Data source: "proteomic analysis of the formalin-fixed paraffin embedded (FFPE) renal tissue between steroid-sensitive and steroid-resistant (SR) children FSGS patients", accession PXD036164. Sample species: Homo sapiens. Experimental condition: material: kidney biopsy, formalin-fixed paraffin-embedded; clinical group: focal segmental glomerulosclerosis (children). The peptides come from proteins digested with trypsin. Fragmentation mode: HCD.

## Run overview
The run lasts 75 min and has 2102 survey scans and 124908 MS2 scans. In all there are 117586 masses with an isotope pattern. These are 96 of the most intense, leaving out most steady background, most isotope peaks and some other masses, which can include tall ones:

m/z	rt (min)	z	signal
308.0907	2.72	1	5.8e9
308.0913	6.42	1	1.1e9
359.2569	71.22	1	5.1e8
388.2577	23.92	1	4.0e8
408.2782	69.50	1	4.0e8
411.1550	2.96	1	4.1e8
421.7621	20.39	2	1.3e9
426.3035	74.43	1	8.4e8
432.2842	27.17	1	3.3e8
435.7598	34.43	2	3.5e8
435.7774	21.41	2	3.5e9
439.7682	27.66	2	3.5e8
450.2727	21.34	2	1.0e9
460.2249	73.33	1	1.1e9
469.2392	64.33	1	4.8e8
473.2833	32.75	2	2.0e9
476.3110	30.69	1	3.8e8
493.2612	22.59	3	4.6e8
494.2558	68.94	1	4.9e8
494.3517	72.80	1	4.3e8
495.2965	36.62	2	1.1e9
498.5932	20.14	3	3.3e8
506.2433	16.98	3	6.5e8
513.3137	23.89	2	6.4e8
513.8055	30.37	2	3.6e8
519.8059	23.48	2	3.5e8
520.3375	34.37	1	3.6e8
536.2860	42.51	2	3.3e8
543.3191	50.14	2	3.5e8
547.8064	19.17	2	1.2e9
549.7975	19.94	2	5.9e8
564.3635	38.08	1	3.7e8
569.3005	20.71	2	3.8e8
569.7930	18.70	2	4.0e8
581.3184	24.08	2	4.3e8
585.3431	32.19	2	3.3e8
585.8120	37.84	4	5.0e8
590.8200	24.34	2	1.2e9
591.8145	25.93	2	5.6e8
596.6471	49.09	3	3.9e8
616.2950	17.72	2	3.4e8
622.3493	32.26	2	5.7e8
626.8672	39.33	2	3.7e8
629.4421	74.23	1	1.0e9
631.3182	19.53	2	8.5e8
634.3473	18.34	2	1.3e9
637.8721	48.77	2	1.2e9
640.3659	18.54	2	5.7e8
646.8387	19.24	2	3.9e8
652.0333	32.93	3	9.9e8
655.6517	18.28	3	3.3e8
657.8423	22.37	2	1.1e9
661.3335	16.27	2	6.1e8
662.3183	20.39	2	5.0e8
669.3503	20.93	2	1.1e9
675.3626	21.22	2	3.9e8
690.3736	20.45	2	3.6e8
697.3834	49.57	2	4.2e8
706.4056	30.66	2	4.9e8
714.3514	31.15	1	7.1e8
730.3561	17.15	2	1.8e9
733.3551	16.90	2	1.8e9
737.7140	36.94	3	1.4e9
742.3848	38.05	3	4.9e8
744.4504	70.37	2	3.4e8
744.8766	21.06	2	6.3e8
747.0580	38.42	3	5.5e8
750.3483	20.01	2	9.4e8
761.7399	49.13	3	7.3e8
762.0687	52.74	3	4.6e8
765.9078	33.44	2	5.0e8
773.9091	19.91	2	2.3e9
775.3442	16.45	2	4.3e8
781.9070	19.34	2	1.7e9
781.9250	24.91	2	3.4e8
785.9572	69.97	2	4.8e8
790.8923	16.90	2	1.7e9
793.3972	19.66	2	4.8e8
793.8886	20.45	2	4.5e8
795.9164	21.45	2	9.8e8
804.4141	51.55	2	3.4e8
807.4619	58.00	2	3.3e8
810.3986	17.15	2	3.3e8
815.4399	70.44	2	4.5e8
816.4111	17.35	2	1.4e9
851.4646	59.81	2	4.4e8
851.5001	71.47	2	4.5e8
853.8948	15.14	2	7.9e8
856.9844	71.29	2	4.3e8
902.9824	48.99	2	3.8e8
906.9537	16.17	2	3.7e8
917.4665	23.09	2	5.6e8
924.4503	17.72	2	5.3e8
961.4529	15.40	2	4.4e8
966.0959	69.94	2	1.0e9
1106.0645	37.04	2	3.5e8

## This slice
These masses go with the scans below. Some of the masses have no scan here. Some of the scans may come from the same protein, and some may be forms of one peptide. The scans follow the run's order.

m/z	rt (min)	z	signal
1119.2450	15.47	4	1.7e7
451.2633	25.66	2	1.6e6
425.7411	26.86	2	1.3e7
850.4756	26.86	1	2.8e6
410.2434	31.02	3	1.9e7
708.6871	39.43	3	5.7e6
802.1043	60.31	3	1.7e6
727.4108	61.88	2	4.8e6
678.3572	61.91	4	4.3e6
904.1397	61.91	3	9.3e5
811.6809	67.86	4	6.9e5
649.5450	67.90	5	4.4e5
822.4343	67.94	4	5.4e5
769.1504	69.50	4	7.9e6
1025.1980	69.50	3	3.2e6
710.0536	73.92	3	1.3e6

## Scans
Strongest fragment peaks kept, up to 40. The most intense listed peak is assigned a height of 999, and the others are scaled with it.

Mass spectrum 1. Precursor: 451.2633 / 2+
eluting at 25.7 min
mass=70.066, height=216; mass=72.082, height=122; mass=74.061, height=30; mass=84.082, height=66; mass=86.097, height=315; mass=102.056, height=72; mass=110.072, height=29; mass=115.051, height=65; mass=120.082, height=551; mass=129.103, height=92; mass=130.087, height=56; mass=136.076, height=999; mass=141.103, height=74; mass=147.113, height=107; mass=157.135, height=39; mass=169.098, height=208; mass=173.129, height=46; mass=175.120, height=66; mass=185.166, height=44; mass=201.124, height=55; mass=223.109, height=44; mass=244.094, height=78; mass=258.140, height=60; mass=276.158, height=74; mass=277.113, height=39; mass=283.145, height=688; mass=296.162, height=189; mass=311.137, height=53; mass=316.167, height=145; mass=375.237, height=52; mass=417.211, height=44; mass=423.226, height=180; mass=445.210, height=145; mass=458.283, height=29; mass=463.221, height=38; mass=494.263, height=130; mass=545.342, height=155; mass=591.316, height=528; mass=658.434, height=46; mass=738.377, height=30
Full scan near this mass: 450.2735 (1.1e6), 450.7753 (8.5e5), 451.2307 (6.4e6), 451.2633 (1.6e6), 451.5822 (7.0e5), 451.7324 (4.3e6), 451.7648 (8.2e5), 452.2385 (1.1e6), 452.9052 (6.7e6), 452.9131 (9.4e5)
Peptide: GGELGISLR
Match probability: 75%
Protein: Phenazine biosynthesis-like domain-containing protein (PBLD, P30039), if the peptide is right
What each peak is: 86.097 [imm. L/I]; 102.056 [imm. E]; 115.051 [b2]; 175.120 [y1]; 244.094 [b3]; 375.237 [y3]; 545.342 [y5]; 658.434 [y6]

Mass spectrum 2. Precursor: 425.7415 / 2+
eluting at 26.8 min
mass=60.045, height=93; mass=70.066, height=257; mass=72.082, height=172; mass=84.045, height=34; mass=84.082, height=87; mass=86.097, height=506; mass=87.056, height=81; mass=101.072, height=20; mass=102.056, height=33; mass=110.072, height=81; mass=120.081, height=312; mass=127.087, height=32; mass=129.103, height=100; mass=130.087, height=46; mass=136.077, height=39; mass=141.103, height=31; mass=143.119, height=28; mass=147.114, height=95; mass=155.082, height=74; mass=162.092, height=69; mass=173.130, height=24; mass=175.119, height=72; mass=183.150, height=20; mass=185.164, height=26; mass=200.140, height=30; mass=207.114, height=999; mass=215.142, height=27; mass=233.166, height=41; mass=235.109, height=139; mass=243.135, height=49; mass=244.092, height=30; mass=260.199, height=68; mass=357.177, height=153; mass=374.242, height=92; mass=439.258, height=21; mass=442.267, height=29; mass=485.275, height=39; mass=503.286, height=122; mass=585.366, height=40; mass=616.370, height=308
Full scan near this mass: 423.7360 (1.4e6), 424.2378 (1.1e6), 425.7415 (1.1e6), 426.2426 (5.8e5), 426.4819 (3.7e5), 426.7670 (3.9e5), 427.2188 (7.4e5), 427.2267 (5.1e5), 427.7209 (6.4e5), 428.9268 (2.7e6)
Peptide: SFLENLK
Match probability: 99%
Protein: Phenazine biosynthesis-like domain-containing protein (PBLD, P30039)
What each peak is: 60.045 [a1]; 84.045 [imm. E-H2O]; 84.082 [imm. K-NH3]; 86.097 [imm. L/I]; 87.056 [imm. N]; 102.056 [imm. E]; 120.081 [imm. F]; 129.103 [y1-H2O]; 130.087 [y1-NH3]; 147.114 [y1]; 207.114 [a2]; 215.142 [int. LE-CO]; 235.109 [b2]; 243.135 [int. LE]; 244.092 [int. EN]; 260.199 [y2]; 357.177 [int. LEN]; 374.242 [y3]; 485.275 [y4-H2O]; 503.286 [y4]; 616.370 [y5]

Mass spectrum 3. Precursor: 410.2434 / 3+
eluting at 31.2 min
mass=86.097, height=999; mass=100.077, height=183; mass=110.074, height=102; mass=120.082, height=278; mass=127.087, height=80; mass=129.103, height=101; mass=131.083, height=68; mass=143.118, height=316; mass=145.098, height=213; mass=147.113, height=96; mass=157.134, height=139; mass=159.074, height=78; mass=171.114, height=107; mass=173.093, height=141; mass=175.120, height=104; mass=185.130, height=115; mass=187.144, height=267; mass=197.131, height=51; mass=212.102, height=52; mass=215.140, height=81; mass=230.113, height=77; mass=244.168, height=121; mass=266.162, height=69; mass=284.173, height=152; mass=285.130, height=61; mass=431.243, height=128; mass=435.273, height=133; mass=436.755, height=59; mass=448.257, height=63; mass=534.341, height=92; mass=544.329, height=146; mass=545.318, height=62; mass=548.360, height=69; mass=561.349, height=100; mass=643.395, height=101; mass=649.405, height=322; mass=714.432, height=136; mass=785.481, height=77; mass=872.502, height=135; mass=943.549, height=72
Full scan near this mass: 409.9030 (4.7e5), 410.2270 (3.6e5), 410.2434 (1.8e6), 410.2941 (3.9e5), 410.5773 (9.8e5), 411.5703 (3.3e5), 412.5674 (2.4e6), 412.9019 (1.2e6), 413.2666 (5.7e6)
Peptide: ATLASAAVLFHK
Match probability: 99%
Protein: Phenazine biosynthesis-like domain-containing protein (PBLD, P30039)
What each peak is: 86.097 [imm. L/I]; 110.074 [imm. H]; 120.082 [imm. F]; 129.103 [y1-H2O]; 143.118 [int. AV-CO]; 145.098 [a2]; 147.113 [y1]; 157.134 [int. LA-CO]; 171.114 [int. AV]; 173.093 [b2]; 185.130 [int. LA]; 187.144 [int. TL-CO]; 197.131 [int. TL-H2O]; 215.140 [int. TL]; 230.113 [int. ASA]; 266.162 [y2-H2O]; 284.173 [y2]; 431.243 [y3]; 436.755 [y8(2+)]; 544.329 [y4]; 643.395 [y5]; 714.432 [y6]; 785.481 [y7]; 872.502 [y8]; 943.549 [y9]

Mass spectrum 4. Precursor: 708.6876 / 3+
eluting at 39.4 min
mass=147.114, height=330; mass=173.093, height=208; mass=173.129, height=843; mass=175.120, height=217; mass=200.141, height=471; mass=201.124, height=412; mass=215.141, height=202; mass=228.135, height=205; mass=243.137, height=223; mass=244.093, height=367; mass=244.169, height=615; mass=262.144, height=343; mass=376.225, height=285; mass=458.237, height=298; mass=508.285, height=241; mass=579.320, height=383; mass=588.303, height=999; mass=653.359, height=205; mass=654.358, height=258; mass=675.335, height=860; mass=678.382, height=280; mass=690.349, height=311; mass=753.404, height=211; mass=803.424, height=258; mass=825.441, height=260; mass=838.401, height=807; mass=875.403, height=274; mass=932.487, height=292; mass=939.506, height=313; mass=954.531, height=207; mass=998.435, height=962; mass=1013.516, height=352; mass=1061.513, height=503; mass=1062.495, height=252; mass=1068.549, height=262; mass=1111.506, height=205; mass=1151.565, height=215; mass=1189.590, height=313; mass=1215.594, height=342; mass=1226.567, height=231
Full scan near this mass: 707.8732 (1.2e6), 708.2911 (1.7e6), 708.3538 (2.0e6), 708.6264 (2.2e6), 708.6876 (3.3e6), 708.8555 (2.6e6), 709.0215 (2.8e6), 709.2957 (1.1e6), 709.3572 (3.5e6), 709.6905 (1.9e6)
Peptide: TAIGNTLVQDIC[Carbamidomethyl]YSPDTQK
Match probability: 90%
Protein: Phenazine biosynthesis-like domain-containing protein (PBLD, P30039)
What each peak is: 147.114 [y1]; 173.093 [b2]; 376.225 [y3]; 588.303 [y5]; 653.359 [b7-H2O]; 654.358 [b7-NH3]; 675.335 [y6]; 838.401 [y7]; 998.435 [y8]; 1111.506 [y9]
Another precursor seems to contribute: TVM[Oxidation]ENFVAFVDK, 2+, precursor 708.35. Ions: 201.124 [b2]; 579.320 [y5]; 678.382 [y6]; 939.506 [y8]; 1068.549 [y9]

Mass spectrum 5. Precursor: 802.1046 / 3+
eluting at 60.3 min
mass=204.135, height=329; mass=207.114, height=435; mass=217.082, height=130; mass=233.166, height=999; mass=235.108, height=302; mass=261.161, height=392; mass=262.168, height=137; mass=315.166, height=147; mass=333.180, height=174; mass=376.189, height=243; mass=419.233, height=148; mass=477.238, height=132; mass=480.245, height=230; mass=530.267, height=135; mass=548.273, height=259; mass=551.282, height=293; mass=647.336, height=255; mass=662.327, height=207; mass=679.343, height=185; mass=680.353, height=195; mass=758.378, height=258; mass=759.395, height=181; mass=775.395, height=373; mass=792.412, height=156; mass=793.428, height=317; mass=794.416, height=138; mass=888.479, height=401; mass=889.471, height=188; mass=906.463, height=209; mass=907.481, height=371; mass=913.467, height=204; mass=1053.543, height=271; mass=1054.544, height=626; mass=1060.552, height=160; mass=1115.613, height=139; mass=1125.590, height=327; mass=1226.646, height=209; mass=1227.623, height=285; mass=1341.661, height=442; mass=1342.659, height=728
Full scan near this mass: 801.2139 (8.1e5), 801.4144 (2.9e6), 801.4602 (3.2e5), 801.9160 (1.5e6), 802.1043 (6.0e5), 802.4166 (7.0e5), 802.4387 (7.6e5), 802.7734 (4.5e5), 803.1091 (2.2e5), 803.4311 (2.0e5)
Peptide: SFLENLK[Methyl]VNTENLLQVENTGK
Match probability: 30%
Protein: Phenazine biosynthesis-like domain-containing protein (PBLD, P30039), if the peptide is right
What each peak is: 204.135 [y2]; 207.114 [a2]; 235.108 [b2]; 315.166 [y6-H2O(2+)]; 419.233 [y4]; 477.238 [b4]; 530.267 [y5-H2O]; 548.273 [y5]; 647.336 [y6]; 758.378 [y7-NH3]; 775.395 [y7]; 888.479 [y8]; 1115.613 [y10]; 1226.646 [y11-H2O]; 1227.623 [y11-NH3]

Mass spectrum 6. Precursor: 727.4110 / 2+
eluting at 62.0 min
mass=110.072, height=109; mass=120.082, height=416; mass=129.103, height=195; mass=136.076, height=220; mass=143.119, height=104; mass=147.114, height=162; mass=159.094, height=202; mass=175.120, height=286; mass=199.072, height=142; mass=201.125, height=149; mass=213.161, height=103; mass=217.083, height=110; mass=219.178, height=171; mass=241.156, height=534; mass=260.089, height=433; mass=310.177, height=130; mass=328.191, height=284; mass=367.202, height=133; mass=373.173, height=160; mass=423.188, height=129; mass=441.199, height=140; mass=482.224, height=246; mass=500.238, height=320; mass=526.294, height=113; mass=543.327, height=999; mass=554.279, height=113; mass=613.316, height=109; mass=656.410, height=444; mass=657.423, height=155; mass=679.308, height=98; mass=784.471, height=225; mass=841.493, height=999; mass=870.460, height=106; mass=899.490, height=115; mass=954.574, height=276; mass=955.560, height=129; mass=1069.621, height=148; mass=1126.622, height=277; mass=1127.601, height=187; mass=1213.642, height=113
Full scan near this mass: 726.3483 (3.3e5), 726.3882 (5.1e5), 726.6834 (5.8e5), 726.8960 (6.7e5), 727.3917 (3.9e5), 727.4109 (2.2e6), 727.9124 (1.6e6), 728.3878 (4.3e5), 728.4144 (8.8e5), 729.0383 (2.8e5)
Peptide: [Formyl]-VLSGDLGQLPTGIR
Match probability: 85%
Protein: Phosphoenolpyruvate carboxykinase [GTP], mitochondrial (PCK2, Q16822)
What each peak is: 175.120 [y1]; 201.125 [int. LS]; 213.161 [a2]; 241.156 [b2]; 260.089 [int. SGD]; 310.177 [b3-H2O]; 328.191 [b3]; 367.202 [b4-H2O]; 373.173 [int. LSGD]; 482.224 [b5-H2O]; 500.238 [b5]; 526.294 [y5-NH3]; 543.327 [y5]; 613.316 [b6]; 656.410 [y6]; 784.471 [y7]; 841.493 [y8]; 954.574 [y9]; 1069.621 [y10]; 1126.622 [y11]; 1213.642 [y12]

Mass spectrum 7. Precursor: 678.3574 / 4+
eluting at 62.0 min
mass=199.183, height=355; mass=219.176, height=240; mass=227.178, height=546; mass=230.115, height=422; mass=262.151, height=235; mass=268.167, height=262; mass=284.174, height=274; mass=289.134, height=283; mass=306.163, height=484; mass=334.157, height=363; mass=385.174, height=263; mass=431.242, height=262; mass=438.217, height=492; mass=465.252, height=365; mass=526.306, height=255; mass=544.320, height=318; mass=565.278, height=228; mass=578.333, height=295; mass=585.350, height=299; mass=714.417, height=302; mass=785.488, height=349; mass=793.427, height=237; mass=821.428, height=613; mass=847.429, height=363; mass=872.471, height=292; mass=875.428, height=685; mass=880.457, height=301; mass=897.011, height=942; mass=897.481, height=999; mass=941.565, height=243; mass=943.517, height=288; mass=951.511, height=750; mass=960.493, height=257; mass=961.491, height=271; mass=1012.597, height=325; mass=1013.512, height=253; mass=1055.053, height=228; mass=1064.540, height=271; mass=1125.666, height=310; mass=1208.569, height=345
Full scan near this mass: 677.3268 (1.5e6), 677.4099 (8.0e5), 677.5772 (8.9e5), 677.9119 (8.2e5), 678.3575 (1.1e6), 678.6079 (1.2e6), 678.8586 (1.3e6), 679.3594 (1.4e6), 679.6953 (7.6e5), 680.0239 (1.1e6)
Against scan 3, the neutral mass is about 1481.69 Da heavier. The peaks in common include that scan's y2, y3, y4 and y6.
Peptide: WFTPASEVPLC[Carbamidomethyl]GHATLASAAVLFHK
Match probability: 90%
Protein: Phenazine biosynthesis-like domain-containing protein (PBLD, P30039)
What each peak is: 230.115 [int. ASA]; 284.174 [y2]; 306.163 [a2]; 334.157 [b2]; 385.174 [int. PASE]; 431.242 [y3]; 544.320 [y4]; 714.417 [y6]; 875.428 [b16-H2O(2+)]; 943.517 [y9]

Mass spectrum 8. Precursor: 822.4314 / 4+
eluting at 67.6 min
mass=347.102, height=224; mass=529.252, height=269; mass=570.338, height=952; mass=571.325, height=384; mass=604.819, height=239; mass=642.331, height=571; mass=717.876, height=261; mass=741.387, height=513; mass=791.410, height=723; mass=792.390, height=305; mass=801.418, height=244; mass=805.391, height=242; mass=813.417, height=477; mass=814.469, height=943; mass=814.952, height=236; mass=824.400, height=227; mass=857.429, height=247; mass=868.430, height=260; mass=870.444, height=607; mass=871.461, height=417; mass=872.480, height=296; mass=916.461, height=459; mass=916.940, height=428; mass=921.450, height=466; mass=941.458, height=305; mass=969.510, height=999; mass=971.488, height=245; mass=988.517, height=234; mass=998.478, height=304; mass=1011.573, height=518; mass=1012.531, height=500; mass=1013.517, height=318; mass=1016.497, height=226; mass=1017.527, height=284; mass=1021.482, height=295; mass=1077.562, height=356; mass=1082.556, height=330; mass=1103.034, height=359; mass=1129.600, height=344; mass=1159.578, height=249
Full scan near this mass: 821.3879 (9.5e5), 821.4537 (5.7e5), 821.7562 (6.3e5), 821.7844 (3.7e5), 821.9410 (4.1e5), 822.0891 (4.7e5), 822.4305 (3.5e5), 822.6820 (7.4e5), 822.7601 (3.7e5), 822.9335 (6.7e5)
Peptide: RAEDGIVLDLPLYPAH[Carbamidomethyl]PQDFHEVEDLIK
Match probability: 30%
Protein: Phenazine biosynthesis-like domain-containing protein (PBLD, P30039), if the peptide is right
What each peak is: 529.252 [b5]; 642.331 [b6]; 741.387 [b7]; 916.461 [y15(2+)]; 969.510 [b9]; 1013.517 [b18-NH3(2+)]; 1103.034 [y18(2+)]; 1129.600 [y9]; 1159.578 [y19(2+)]

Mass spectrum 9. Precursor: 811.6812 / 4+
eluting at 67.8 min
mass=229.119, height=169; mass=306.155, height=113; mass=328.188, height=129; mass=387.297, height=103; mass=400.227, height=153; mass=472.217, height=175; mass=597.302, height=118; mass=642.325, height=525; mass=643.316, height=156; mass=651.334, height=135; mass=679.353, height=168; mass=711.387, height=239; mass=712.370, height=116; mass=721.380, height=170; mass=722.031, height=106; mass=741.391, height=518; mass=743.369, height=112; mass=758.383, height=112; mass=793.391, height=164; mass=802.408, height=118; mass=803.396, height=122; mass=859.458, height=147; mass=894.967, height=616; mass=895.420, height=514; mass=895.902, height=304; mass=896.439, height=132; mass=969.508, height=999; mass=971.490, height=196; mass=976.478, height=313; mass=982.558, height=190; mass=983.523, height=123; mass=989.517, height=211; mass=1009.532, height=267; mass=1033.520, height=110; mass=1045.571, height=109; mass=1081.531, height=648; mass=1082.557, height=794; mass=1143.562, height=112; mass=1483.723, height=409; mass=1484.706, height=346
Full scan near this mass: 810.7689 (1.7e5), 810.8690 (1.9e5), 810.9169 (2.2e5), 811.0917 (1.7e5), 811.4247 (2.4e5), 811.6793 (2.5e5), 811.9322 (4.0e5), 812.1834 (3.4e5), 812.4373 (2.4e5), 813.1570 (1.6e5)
Peptide: RAEDGIVLDLPLYPAHPQDFHEVEDLIK[Methyl]
Match probability: 15%
Alternatives: RAEDGIVLDLPLYPAHPQDFHE[Methyl]VEDLIK (5%); RAEDGIVLDLPLYPAHPQD[Methyl]FHEVEDLIK (5%); RAEDGIVLDLPLYPAHPQDFHEVE[Methyl]DLIK (5%)
Protein: Phenazine biosynthesis-like domain-containing protein (PBLD, P30039), if the peptide is right
What each peak is, taking the likeliest candidate: 306.155 [int. PAH]; 328.188 [int. VLD]; 387.297 [y3]; 472.217 [b4]; 642.325 [b6]; 651.334 [y16(3+)]; 721.380 [y18(3+)]; 741.391 [b7]; 969.508 [b9]; 976.478 [y16(2+)]; 1081.531 [y18(2+)]; 1483.723 [y12]

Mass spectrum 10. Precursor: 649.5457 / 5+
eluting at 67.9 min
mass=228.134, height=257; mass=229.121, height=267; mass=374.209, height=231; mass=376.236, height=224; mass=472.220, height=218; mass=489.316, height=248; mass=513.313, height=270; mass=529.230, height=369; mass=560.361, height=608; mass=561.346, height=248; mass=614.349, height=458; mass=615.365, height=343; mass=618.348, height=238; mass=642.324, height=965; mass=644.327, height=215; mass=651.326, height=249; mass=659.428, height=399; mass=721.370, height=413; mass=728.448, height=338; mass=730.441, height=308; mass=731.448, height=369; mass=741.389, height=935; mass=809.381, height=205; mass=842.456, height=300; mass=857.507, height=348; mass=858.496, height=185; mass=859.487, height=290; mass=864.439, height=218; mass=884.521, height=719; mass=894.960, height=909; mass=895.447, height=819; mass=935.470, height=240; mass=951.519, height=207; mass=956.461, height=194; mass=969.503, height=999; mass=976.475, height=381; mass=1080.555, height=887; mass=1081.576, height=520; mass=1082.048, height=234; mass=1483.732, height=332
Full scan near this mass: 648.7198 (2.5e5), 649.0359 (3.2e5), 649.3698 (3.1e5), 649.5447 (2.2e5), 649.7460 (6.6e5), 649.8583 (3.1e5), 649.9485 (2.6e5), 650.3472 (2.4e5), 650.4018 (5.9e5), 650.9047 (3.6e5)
Peptide: RAEDGIVLDLPLYPAHPQDFHEVE[Methyl]DLIK
Match probability: 15%
Alternatives: RAEDGIVLDLPLYPAHPQDFHEVED[Methyl]LIK (15%); RAEDGIVLDLPLYPAHPQDFHEVEDLIK[Methyl] (5%)
Protein: Phenazine biosynthesis-like domain-containing protein (PBLD, P30039), if the peptide is right
What each peak is, taking the likeliest candidate: 229.121 [int. LD]; 374.209 [int. PLY]; 472.220 [b4]; 529.230 [b5]; 614.349 [y5-NH3]; 642.324 [b6]; 651.326 [y16(3+)]; 721.370 [y18(3+)]; 730.441 [y6]; 741.389 [b7]; 842.456 [y7-NH3]; 859.487 [y7]; 894.960 [y15(2+)]; 969.503 [b9]; 976.475 [y16(2+)]; 1483.732 [y12]

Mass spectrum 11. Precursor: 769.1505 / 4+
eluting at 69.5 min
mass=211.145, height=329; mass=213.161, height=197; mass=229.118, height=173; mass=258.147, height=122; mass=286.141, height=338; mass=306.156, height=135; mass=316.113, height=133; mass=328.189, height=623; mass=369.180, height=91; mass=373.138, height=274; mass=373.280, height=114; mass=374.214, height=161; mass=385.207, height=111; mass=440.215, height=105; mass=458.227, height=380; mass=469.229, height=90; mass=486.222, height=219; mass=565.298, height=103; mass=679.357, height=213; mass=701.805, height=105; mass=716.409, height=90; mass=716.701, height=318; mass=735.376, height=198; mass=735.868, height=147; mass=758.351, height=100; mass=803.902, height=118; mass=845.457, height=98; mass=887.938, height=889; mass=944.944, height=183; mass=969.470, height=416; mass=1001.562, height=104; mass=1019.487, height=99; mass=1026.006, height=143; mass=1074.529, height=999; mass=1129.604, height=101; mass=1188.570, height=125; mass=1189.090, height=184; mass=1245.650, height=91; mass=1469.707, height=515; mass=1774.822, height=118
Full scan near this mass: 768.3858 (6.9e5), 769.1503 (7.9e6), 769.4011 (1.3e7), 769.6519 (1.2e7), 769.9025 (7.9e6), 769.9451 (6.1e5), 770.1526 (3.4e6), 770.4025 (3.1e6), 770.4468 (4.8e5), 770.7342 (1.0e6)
Peptide: AEDGIVLDLPLYPAHPQDFHEVEDLIK
Match probability: 99%
Protein: Phenazine biosynthesis-like domain-containing protein (PBLD, P30039)
What each peak is: 211.145 [int. LP]; 213.161 [int. IV]; 229.118 [int. LD]; 286.141 [int. DGI]; 306.156 [int. PAH]; 316.113 [b3]; 328.189 [int. VLD]; 373.138 [b4]; 373.280 [y3]; 385.207 [int. DGIV]; 458.227 [y11(3+)]; 486.222 [b5]; 565.298 [y9(2+)]; 679.357 [int. PLYPAH]; 716.409 [y6]; 716.701 [y18(3+)]; 735.376 [y12(2+)]; 803.902 [y13(2+)]; 845.457 [y7]; 887.938 [y15(2+)]; 969.470 [y16(2+)]; 1026.006 [y17(2+)]; 1074.529 [y18(2+)]; 1129.604 [y9]; 1469.707 [y12]

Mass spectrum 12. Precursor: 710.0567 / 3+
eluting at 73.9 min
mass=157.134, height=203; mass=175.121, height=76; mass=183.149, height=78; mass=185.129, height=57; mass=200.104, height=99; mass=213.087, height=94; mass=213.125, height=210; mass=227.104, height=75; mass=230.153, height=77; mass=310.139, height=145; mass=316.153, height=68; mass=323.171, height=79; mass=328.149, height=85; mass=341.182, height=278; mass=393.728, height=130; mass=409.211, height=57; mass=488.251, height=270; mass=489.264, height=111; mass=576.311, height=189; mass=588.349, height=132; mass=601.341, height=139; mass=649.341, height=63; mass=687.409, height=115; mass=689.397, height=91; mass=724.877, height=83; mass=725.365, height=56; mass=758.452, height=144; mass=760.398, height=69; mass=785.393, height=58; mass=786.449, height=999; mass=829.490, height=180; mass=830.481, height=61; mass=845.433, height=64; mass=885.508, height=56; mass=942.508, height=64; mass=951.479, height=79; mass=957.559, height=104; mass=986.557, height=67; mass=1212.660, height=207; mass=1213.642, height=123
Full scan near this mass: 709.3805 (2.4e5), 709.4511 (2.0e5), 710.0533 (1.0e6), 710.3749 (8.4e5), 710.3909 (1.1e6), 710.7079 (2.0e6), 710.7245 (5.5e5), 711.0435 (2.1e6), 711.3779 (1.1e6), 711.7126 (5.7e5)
Peptide: [Formyl]-IAQFLSDIPETVPLSTVNR
Match probability: 85%
Protein: 3-ketoacyl-CoA thiolase, peroxisomal (ACAA1, P09110)
What each peak is: 175.121 [y1]; 185.129 [a2]; 200.104 [int. AQ]; 213.125 [b2]; 227.104 [int. PE]; 310.139 [int. PET-H2O]; 316.153 [int. LSD]; 323.171 [b3-H2O]; 328.149 [int. PET]; 341.182 [b3]; 393.728 [y7(2+)]; 488.251 [b4]; 576.311 [y5]; 601.341 [b5]; 689.397 [y6]; 786.449 [y7]; 986.557 [y9]; 1212.660 [y11]

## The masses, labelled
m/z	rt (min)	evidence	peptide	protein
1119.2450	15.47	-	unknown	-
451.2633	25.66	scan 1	GGELGISLR (uncertain)	PBLD, if the peptide is right
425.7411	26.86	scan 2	SFLENLK	PBLD
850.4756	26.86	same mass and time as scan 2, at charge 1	SFLENLK	PBLD
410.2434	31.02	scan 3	ATLASAAVLFHK	PBLD
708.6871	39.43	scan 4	TAIGNTLVQDIC[Carbamidomethyl]YSPDTQK	PBLD
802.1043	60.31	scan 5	SFLENLK[Methyl]VNTENLLQVENTGK (only a guess)	PBLD, if the peptide is right
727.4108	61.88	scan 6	[Formyl]-VLSGDLGQLPTGIR	PCK2
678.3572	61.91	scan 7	WFTPASEVPLC[Carbamidomethyl]GHATLASAAVLFHK	PBLD
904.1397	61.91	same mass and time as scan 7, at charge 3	WFTPASEVPLC[Carbamidomethyl]GHATLASAAVLFHK	PBLD
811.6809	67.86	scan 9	RAEDGIVLDLPLYPAHPQDFHEVEDLIK[Methyl] (only a guess)	PBLD, if the peptide is right
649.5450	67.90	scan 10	RAEDGIVLDLPLYPAHPQDFHEVE[Methyl]DLIK (only a guess)	PBLD, if the peptide is right
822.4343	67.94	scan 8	RAEDGIVLDLPLYPAH[Carbamidomethyl]PQDFHEVEDLIK (only a guess)	PBLD, if the peptide is right
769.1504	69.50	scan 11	AEDGIVLDLPLYPAHPQDFHEVEDLIK	PBLD
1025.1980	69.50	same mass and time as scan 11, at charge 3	AEDGIVLDLPLYPAHPQDFHEVEDLIK	PBLD
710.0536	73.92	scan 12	[Formyl]-IAQFLSDIPETVPLSTVNR	ACAA1

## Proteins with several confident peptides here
- Scans 2, 3, 4, 7 and 11: 5 peptides of Phenazine biosynthesis-like domain-containing protein (PBLD, P30039). These scans cover residues 69-93, 115-160 and 172-178 of its 288 residues. Scans 1, 5, 8, 9 and 10 may belong here too.